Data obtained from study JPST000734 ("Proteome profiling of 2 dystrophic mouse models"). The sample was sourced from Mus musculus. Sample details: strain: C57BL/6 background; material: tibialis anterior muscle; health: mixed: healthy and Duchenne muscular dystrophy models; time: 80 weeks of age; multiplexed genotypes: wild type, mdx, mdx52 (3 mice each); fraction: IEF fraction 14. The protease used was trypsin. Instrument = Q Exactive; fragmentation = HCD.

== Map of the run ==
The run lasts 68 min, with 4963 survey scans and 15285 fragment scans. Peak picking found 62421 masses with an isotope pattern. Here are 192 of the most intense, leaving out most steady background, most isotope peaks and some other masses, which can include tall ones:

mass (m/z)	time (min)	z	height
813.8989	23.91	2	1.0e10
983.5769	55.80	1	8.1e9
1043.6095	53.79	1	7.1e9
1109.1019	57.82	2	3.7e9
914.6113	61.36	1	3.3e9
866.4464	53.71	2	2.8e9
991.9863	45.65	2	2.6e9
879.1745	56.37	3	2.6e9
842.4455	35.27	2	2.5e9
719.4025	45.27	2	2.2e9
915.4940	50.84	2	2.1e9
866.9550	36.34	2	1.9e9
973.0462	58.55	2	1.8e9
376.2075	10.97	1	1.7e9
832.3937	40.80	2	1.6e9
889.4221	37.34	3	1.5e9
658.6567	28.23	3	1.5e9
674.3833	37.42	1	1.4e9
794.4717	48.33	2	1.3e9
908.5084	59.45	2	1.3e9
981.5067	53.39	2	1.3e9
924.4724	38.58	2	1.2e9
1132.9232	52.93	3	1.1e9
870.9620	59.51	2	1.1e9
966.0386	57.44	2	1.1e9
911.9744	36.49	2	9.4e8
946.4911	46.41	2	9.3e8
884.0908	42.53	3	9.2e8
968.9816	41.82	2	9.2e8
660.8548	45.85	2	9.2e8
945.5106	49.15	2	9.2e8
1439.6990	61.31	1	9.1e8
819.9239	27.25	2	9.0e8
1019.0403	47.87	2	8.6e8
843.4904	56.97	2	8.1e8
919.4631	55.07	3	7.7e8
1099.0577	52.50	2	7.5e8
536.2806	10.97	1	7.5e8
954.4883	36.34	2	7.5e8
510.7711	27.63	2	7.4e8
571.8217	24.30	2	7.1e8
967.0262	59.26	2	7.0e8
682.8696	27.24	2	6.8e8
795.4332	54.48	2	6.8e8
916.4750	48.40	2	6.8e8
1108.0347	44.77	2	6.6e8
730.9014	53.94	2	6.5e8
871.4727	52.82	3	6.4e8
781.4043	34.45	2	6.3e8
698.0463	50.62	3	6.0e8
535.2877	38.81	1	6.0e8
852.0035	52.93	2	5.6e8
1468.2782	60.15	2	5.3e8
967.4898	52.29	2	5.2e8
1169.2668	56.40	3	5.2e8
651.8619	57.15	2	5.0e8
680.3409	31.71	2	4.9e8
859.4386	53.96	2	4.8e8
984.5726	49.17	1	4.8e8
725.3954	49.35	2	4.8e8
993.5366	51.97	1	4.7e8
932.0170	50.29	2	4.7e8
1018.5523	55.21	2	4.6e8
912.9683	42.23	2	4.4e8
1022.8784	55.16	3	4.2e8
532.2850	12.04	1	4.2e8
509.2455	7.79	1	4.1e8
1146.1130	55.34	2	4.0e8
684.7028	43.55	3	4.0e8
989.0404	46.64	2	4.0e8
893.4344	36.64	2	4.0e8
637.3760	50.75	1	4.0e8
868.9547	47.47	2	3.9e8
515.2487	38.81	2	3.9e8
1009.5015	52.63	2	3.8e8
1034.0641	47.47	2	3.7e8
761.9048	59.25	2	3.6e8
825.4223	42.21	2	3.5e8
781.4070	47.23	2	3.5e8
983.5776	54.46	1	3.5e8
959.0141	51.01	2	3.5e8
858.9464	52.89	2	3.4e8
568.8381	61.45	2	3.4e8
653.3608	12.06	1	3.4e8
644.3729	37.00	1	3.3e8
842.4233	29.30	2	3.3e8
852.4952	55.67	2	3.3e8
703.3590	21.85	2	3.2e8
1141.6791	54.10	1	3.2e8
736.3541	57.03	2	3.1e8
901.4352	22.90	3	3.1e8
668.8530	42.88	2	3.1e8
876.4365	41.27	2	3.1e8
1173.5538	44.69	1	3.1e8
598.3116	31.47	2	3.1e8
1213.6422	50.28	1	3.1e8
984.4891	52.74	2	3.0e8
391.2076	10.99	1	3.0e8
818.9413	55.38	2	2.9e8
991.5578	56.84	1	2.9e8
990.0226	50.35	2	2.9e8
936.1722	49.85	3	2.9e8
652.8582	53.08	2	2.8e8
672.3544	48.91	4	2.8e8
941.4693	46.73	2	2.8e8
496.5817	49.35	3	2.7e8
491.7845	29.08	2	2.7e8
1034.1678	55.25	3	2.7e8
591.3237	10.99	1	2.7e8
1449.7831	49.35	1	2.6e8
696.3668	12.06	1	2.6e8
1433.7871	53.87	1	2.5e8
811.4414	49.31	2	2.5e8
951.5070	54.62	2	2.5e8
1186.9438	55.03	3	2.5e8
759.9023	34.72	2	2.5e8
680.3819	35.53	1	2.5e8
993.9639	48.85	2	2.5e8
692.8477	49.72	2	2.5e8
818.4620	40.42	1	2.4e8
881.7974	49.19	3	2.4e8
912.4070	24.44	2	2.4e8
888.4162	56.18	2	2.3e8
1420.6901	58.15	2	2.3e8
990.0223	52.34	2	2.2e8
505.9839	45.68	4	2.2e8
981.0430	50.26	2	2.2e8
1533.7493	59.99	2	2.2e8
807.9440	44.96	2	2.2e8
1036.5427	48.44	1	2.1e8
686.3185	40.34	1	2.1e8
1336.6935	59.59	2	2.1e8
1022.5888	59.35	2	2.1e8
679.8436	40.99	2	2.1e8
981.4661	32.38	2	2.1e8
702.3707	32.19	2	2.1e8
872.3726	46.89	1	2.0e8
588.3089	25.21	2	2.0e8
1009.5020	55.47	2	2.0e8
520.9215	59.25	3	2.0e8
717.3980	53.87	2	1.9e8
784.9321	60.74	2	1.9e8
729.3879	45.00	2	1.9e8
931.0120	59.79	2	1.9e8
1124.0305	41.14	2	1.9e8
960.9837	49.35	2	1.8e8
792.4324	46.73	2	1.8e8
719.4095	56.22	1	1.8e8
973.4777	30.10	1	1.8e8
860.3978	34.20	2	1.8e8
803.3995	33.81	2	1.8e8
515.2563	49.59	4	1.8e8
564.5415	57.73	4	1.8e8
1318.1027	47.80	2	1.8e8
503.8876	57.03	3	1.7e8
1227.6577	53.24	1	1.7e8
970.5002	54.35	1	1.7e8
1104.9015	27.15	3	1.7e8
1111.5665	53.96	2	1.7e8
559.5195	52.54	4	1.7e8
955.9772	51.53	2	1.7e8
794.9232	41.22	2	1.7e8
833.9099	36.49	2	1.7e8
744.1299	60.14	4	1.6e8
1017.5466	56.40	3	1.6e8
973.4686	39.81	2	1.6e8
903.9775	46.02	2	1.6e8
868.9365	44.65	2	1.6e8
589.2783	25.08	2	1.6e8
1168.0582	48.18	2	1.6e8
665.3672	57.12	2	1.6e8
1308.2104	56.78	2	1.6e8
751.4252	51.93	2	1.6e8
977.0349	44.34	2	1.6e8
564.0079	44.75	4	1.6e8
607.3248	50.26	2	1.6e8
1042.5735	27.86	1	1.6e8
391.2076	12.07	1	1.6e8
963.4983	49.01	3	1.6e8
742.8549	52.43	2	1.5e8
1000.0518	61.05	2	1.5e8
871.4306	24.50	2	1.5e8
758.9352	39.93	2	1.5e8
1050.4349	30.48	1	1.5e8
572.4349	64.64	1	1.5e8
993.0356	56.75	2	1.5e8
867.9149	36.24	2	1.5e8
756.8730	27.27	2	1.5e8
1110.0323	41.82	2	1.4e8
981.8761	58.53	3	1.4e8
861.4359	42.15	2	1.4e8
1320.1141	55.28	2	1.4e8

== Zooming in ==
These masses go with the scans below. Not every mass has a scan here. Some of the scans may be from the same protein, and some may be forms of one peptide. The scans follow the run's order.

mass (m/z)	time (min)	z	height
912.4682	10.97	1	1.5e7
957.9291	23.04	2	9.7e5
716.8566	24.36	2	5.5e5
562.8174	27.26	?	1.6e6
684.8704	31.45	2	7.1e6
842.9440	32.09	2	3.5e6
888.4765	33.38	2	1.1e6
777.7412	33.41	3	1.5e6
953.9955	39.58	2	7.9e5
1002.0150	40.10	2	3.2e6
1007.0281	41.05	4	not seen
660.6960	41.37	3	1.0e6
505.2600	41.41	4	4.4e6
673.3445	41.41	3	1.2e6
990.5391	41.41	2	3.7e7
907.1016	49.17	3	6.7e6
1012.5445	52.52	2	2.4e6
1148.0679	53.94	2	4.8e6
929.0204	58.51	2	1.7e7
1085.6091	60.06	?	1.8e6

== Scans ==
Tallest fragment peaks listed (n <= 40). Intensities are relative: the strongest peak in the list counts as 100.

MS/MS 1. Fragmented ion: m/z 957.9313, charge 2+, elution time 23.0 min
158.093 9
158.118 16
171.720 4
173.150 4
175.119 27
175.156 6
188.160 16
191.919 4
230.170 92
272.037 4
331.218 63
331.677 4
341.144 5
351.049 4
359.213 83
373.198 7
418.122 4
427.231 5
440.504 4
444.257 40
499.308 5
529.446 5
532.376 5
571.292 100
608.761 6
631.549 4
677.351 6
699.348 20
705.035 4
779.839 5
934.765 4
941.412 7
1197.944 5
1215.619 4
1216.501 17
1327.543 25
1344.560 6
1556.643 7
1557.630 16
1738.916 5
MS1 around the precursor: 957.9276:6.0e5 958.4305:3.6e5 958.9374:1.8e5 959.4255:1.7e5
Ion assignments:
mz,ion
158.093,y1-NH3
175.119,y1
230.170,tag ion
331.218,a1
341.144,int(PDQ)
359.213,b1
418.122,int(PC(cam)C(cam))
427.231,y4-NH3
444.257,y4
571.292,b3
608.761,y10++
699.348,b4
1216.501,y10
1327.543,y11-NH3
1344.560,y11
1556.643,y13
Rank 1: (tmt)-EPDQPPC(cam)C(cam)EEPTAR
Confidence: 90%

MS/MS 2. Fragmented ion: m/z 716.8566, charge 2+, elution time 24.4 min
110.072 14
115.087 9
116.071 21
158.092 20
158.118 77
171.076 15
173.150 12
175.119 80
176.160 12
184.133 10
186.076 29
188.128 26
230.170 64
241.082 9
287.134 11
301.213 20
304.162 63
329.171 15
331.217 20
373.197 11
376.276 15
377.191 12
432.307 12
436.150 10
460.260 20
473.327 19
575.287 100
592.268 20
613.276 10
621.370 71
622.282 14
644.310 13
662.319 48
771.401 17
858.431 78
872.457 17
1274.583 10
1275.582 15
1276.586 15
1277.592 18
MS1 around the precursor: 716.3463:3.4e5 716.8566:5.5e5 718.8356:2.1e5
Ion assignments:
mz,ion
158.092,y1-NH3
175.119,y1
230.170,tag ion
287.134,y2-NH3
304.162,y2
331.217,b1
460.260,b2
575.287,b3
644.310,b4-H2O
662.319,b4
771.401,y6
858.431,y7
872.457,b6
Rank 1: (tmt)-TEDSPLQEER
Confidence: 90%

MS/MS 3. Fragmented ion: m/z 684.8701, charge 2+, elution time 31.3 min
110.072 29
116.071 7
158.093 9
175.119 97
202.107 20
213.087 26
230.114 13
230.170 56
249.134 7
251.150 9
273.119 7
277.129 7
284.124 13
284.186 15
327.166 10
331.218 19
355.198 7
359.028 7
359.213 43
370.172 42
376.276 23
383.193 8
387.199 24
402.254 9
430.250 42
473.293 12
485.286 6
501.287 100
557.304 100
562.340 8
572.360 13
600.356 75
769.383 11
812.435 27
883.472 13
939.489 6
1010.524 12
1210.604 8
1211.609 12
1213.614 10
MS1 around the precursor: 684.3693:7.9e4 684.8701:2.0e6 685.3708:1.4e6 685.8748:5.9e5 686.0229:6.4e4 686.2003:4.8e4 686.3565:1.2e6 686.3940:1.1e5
Ion assignments:
mz,ion
158.093,y1-NH3
175.119,y1
213.087,int(PD)
230.170,tag ion
273.119,y2-NH3
284.124,int(PDA)
331.218,a1
359.213,b1
370.172,y3-NH3
383.193,int(AVPD)
387.199,y3
402.254,a2
430.250,b2
473.293,a3
501.287,b3
557.304,y5
572.360,a4
600.356,b4
769.383,y7
812.435,b6
883.472,b7
939.489,y9
1010.524,y10
Rank 1: (tmt)-EAAVPDAVPDR
Confidence: 99%

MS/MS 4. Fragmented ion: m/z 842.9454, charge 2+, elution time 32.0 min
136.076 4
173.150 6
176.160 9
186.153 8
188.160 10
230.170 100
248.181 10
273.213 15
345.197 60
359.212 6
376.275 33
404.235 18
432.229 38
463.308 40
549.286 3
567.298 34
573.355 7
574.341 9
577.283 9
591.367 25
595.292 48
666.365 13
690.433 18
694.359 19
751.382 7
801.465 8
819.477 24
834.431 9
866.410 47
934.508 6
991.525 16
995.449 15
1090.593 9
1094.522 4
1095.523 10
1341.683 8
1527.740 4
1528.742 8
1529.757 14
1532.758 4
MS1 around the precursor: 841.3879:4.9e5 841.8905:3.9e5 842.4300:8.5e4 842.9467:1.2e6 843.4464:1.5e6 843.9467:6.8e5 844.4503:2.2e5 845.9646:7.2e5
Ion assignments:
mz,ion
136.076,immonium Y
230.170,tag ion
345.197,b1
376.275,y1
404.235,a2
432.229,b2
463.308,y2
567.298,a3
577.283,b3-H2O
595.292,b3
666.365,a4
690.433,y4
694.359,b4
751.382,b5
801.465,y5-H2O
819.477,y5
834.431,precursor-NH3++
866.410,b6
934.508,y6
991.525,y7
995.449,b7
1090.593,y8
Rank 1: (tmt)-DSYVGDEARSK(tmt)
Confidence: 90%

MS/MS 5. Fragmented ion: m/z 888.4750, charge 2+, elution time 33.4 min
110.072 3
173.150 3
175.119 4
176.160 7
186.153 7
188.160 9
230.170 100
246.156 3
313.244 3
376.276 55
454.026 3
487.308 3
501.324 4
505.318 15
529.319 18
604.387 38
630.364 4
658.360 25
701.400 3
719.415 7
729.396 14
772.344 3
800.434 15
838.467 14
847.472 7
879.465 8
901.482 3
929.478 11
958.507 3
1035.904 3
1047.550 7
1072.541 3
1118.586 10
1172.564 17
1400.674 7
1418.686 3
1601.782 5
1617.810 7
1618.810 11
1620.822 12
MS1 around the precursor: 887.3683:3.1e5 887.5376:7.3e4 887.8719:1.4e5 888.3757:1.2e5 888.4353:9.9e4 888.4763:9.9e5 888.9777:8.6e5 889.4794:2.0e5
Ion assignments:
mz,ion
230.170,tag ion
376.276,y1
487.308,y2-H2O
501.324,a2
505.318,y2
529.319,b2
604.387,y3
630.364,a3
658.360,b3
701.400,y4-H2O
719.415,y4
729.396,b4
800.434,b5
847.472,y5
879.465,precursor-H2O++
901.482,a6
929.478,b6
958.507,y6-H2O
1047.550,y7
1118.586,y8
1172.564,b8
1400.674,b10
Rank 1: (tmt)-AK(succ)EAAEQDVEK(tmt)
Confidence: 90%

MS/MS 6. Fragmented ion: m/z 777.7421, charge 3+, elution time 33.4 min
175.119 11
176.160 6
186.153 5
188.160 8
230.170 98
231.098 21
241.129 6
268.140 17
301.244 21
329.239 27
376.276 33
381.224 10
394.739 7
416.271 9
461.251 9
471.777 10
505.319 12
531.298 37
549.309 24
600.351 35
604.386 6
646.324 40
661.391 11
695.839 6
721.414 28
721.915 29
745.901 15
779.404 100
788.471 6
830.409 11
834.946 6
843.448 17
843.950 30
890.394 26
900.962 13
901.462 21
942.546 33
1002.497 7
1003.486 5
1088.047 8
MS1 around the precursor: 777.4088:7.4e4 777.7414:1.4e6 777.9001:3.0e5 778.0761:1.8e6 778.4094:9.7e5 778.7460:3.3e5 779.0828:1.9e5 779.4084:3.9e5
Ion assignments:
mz,ion
230.170,tag ion
231.098,int(ET)
301.244,a1
329.239,b1
376.276,y1
394.739,y5++
416.271,b2
471.777,y7++
505.319,y2
531.298,b3
600.351,y9++
604.386,y3
646.324,b4
721.414,y11++
721.915,y11++ isotope
788.471,y5
843.448,y13++
843.950,y13++ isotope
890.394,b6
900.962,y14++
901.462,y14++ isotope
942.546,y7
1003.486,b7
Rank 1: (tmt)-VSDN(deam)EDLETRPGPSVEK(tmt)
Confidence: 99%

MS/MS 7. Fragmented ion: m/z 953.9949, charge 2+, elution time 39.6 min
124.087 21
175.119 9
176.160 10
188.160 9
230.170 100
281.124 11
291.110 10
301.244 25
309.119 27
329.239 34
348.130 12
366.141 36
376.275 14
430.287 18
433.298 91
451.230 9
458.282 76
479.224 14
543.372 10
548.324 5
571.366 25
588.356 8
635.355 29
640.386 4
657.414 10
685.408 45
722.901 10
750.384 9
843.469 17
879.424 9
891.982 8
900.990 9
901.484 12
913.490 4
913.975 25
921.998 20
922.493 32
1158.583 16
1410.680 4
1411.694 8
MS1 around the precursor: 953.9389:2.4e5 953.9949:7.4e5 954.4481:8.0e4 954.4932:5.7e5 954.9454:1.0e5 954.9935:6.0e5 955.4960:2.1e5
Ion assignments:
mz,ion
230.170,tag ion
301.244,a1
329.239,b1
376.275,y1
430.287,a2
433.298,y2
458.282,b2
543.372,a3
548.324,y3
571.366,b3
635.355,y4
657.414,a4
685.408,b4
750.384,y5
879.424,y6
921.998,precursor-CH4SO++
922.493,precursor-CH4SO++ isotope
1158.583,y9-CH4SO
Rank 1: (tmt)-VEINPM(ox)VEDSDGK(tmt)
Confidence: 95%

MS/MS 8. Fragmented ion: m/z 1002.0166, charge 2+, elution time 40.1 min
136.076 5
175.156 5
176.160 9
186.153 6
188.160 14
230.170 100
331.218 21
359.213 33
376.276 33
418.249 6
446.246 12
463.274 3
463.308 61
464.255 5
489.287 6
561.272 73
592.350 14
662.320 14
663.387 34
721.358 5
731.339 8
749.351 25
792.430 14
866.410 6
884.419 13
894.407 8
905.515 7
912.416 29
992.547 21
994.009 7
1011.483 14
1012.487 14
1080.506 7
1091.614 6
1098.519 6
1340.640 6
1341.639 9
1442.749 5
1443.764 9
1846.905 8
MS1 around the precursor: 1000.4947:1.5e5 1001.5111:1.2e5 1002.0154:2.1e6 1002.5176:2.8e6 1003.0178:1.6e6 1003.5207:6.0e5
Ion assignments:
mz,ion
136.076,immonium Y
230.170,tag ion
331.218,a1
359.213,b1
376.276,y1
418.249,a2
446.246,b2
463.308,y2
561.272,b3
592.350,y3
662.320,b4
663.387,y4
721.358,a5
731.339,b5-H2O
749.351,b5
792.430,y5
884.419,a6
894.407,b6-H2O
905.515,y6
912.416,b6
992.547,y7
1011.483,b7
1012.487,b7 isotope
1080.506,b8-H2O
1091.614,y8
1098.519,b8
1340.640,b10
1341.639,b10 isotope
1442.749,y11
1443.764,y11 isotope
Rank 1: (tmt)-ESDTSYVSLEAESK(tmt)
Confidence: 99%

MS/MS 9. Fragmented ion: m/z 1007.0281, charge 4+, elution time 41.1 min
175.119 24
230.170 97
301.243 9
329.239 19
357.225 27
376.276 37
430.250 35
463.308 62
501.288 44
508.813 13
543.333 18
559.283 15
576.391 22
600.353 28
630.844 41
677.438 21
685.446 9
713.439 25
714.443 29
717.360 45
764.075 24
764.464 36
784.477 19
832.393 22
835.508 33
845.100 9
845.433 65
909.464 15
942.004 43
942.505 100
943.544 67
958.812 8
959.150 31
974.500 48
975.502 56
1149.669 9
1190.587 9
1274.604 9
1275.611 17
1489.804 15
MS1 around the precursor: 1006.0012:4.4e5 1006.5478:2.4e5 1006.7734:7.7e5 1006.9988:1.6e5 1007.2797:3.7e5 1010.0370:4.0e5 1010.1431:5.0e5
Ion assignments:
mz,ion
230.170,tag ion
301.243,a1
329.239,b1
376.276,y1
463.308,y2
501.288,b3
576.391,y3
677.438,y4
717.360,b5
764.075,b16+++
764.464,y5
835.508,y6
845.433,b18+++
958.812,b21+++
959.150,b21+++ isotope
1149.669,y10
1274.604,b11
1275.611,b11 isotope
1489.804,y13
Rank 1: (tmt)-VGDTDGTGNLDGK(tmt)K(tmt)EDEDPQDGGSLASTLSK(tmt) selected as M+2
Confidence: 90%

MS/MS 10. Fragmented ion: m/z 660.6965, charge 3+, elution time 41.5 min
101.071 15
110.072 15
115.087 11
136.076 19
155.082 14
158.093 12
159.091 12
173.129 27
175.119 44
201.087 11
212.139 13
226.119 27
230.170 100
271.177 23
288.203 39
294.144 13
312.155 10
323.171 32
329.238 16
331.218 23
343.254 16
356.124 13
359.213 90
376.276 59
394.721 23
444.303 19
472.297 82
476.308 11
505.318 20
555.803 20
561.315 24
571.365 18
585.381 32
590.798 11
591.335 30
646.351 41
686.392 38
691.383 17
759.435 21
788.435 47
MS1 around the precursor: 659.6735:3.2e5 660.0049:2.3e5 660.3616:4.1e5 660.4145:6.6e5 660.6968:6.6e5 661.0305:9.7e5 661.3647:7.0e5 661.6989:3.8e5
Ion assignments:
mz,ion
101.071,immonium Q
230.170,tag ion
323.171,int(PPQ)
343.254,b1
376.276,y1
394.721,y5++
505.318,y2
555.803,y8++
571.365,b3
686.392,b4
691.383,y4
788.435,y5
Rank 1: (tmt)-ILDDPSPPQPGEEK(tmt)
Confidence: 99%

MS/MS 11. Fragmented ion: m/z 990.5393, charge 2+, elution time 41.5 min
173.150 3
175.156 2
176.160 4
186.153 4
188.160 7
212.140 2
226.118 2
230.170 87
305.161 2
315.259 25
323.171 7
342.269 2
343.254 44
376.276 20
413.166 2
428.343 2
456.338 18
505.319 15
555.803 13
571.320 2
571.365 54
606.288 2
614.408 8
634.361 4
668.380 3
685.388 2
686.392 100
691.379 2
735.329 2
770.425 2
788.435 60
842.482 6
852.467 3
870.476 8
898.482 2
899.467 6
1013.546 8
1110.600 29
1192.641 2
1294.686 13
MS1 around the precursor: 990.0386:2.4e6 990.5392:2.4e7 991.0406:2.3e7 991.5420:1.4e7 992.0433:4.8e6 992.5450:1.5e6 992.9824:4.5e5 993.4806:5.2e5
The same neutral mass as scan 10, in a different charge state and at about the same time. Shared peaks include that scan's b1, b3, b4, y1, y2, y4, y5 and y8++.
Ion assignments:
mz,ion
226.118,int(PQ)
230.170,tag ion
315.259,a1
323.171,int(PPQ)
343.254,b1
376.276,y1
413.166,int(PGEE)
428.343,a2
456.338,b2
505.319,y2
555.803,y8++
571.365,b3
606.288,int(PPQPGE)
634.361,y3
668.380,b4-H2O
686.392,b4
691.379,y4
770.425,y5-H2O
788.435,y5
842.482,a6
852.467,b6-H2O
870.476,b6
898.482,y6-H2O
899.467,y6-NH3
1013.546,y7
1110.600,y8
1192.641,b9
1294.686,y10
Rank 1: (tmt)-ILDDPSPPQPGEEK(tmt)
Confidence: 99%

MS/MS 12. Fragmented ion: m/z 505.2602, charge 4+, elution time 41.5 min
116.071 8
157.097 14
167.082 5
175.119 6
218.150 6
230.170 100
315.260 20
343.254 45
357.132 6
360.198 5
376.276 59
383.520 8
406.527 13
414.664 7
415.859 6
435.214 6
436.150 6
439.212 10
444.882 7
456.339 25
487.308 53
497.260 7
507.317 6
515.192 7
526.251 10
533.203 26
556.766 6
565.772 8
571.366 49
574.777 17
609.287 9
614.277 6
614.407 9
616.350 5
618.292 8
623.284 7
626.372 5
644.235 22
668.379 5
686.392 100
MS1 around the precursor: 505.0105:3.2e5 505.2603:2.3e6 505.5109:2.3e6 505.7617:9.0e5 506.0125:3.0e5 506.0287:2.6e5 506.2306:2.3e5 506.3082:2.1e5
Compared with scan 10, the neutral mass is about 37.94 Da heavier. Shared peaks include scan 10's b1, b3, b4 and y1. Moved by the same mass, divided by the ion's charge: that scan's y8++ to 574.777.
Ion assignments:
mz,ion
230.170,tag ion
315.260,a1
343.254,b1
376.276,y1
456.339,b2
487.308,y2-H2O
526.251,y7++
565.772,y8-H2O++
571.366,b3
574.777,y8++
609.287,y9-H2O++
618.292,y9++
644.235,int(PPQPGE(ca))
668.379,b4-H2O
686.392,b4
Rank 1: (tmt)-ILDDPSPPQPGEEK(tmt), carrying a calcium ion in place of two protons (+37.947 Da) at an undetermined site
Confidence: 90%

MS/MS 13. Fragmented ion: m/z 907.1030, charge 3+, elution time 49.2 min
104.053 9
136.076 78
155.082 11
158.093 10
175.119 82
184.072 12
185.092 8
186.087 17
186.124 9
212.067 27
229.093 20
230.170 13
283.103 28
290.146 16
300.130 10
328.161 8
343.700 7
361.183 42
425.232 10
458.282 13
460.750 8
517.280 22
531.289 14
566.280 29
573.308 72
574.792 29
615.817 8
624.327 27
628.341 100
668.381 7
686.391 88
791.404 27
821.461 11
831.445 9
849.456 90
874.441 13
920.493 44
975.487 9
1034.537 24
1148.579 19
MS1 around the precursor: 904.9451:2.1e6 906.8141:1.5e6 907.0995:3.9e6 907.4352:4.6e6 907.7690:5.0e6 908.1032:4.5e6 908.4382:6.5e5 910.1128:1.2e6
Ion assignments:
mz,ion
104.053,immonium M
136.076,immonium Y
155.082,int(PG)
158.093,y1-NH3
175.119,y1
186.087,int(AN)
229.093,int(NN)
230.170,tag ion
290.146,y2
300.130,int(ANN)
328.161,int(NNV)
343.700,b3++
361.183,y3
425.232,b4++
458.282,b1
460.750,b5++
531.289,y5
566.280,b7-NH3++
573.308,b2
574.792,b7++
615.817,b8-NH3++
624.327,b8++
628.341,y6
668.381,b3-H2O
686.391,b3
791.404,y7
821.461,a4
831.445,b4-H2O
849.456,b4
920.493,b5
1034.537,b6
1148.579,b7
Rank 1: (tmt)-K(succ)DLYANNVM(ox)SGGTTMYPGIADR
Confidence: 55%
Alternatives: (tmt)-K(succ)DLYANNVMSGGTTM(ox)YPGIADR (35%)
The fragments leave the site open.

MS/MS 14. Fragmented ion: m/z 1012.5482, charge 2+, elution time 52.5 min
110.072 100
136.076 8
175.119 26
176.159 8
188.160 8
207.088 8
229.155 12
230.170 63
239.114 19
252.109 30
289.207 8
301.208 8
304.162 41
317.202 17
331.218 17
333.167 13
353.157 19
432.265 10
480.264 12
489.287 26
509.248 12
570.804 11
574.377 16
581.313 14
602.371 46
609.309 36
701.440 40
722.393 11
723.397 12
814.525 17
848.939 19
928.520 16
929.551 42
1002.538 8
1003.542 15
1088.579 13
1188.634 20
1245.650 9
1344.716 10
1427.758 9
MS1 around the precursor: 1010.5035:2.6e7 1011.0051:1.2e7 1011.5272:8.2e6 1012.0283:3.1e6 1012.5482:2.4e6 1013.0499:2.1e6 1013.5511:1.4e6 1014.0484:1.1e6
Ion assignments:
mz,ion
110.072,immonium H
229.155,y2
230.170,tag ion
239.114,int(TH)
252.109,int(HN)
331.218,b1
353.157,int(THN)
432.265,b2
489.287,b3
574.377,a4
602.371,b4
701.440,b5
814.525,b6
848.939,b15++
929.551,b7
1003.542,precursor-H2O++
1188.634,b10
1245.650,b11
1344.716,b12
1427.758,b13-H2O
Rank 1: (tmt)-TTGIVLDSGDGVTHNVPI
Confidence: 99%

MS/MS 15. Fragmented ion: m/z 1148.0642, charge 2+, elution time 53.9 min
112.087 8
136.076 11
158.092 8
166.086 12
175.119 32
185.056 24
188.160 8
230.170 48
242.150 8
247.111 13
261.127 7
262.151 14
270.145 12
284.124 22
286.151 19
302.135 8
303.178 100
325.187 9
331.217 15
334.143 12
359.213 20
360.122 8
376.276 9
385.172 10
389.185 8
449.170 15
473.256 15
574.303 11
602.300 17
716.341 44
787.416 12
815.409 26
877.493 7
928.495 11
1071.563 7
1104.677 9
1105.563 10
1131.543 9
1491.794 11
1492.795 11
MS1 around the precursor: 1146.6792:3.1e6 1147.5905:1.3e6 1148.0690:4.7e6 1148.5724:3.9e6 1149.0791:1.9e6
Ion assignments:
mz,ion
112.087,immonium R-NH3
136.076,immonium Y
158.092,y1-NH3
175.119,y1
230.170,tag ion
286.151,y2-NH3
303.178,y2
331.217,a1
359.213,b1
473.256,b2
574.303,a3
602.300,b3
716.341,b4
787.416,a5
815.409,b5
928.495,b6
Rank 1: (tmt)-ENENVINEYSSILE(me)DQR
Confidence: 40%
Alternatives: (tmt)-ENENVINE(me)YSSILEDQR (40%); (tmt)-ENENVINEYSSILED(me)QR (10%)
The fragments leave the site open.

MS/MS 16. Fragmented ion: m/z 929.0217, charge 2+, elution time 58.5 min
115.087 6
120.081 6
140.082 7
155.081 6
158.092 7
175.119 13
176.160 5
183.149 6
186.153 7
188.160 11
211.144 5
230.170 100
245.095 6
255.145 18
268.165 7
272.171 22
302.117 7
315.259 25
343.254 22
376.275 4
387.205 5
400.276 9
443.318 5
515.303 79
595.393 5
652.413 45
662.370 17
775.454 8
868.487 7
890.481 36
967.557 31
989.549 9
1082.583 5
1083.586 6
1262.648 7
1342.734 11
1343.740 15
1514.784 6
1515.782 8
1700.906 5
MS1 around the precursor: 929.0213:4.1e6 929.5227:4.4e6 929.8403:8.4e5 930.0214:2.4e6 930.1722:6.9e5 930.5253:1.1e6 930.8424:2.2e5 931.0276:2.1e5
Ion assignments:
mz,ion
120.081,immonium F
155.081,int(GP)
158.092,y1-NH3
175.119,y1
183.149,int(PL-CO)
211.144,int(PL)
230.170,tag ion
255.145,y2-NH3
268.165,int(GPL)
272.171,y2
315.259,a1
343.254,b1
400.276,b2
515.303,b3
595.393,y5
652.413,y6
662.370,b4
775.454,b5
868.487,y8
890.481,b6
967.557,y9
989.549,b7
1082.583,y10
1083.586,y10 isotope
1262.648,b10
1342.734,y12
1343.740,y12 isotope
1514.784,y14
1515.782,y14 isotope
Rank 1: (tmt)-IGDFIDVSEGPLIPR
Confidence: 99%

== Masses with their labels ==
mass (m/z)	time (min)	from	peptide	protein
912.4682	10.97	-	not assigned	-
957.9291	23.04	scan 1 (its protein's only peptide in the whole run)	(tmt)-EPDQPPC(cam)C(cam)EEPTAR	Mndal (or a close relative) (rests on one peptide)
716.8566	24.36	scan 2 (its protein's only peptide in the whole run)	(tmt)-TEDSPLQEER	Zfyve26 (rests on one peptide)
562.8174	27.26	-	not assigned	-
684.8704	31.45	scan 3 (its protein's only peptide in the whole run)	(tmt)-EAAVPDAVPDR	Epb41l2 (rests on one peptide)
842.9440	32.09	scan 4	(tmt)-DSYVGDEARSK(tmt)	a variant or close relative of Acta1
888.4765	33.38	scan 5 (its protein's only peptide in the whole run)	(tmt)-AK(succ)EAAEQDVEK(tmt)	Rpl13 (rests on one peptide)
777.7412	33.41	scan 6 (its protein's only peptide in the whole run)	(tmt)-VSDN(deam)EDLETRPGPSVEK(tmt)	Cmya5 (rests on one peptide)
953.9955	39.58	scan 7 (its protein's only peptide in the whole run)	(tmt)-VEINPM(ox)VEDSDGK(tmt)	Sucla2 (rests on one peptide)
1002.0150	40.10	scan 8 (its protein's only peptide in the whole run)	(tmt)-ESDTSYVSLEAESK(tmt)	Crp (rests on one peptide)
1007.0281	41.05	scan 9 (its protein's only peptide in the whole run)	(tmt)-VGDTDGTGNLDGK(tmt)K(tmt)EDEDPQDGGSLASTLSK(tmt) selected as M+2	Gpatch8 (rests on one peptide)
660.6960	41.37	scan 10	(tmt)-ILDDPSPPQPGEEK(tmt)	Cpt1b
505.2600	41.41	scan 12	(tmt)-ILDDPSPPQPGEEK(tmt), carrying a calcium ion in place of two protons (+37.947 Da) at an undetermined site	Cpt1b
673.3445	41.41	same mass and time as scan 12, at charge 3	(tmt)-ILDDPSPPQPGEEK(tmt), carrying a calcium ion in place of two protons (+37.947 Da) at an undetermined site	Cpt1b
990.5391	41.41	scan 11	(tmt)-ILDDPSPPQPGEEK(tmt)	Cpt1b
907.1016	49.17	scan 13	(tmt)-K(succ)DLYANNVM(ox)SGGTTMYPGIADR (site uncertain)	Acta1
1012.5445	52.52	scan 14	(tmt)-TTGIVLDSGDGVTHNVPI	Acta1 (or a close relative)
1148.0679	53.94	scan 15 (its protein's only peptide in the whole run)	(tmt)-ENENVINEYSSILE(me)DQR (site uncertain)	Fgb (rests on one peptide)
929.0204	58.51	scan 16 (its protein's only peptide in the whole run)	(tmt)-IGDFIDVSEGPLIPR	Mrpl39 (rests on one peptide)
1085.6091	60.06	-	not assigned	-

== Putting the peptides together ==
- Scans 4, 13 and 14: 3 peptides of Actin, alpha skeletal muscle (Acta1, P68134) or of its close relatives.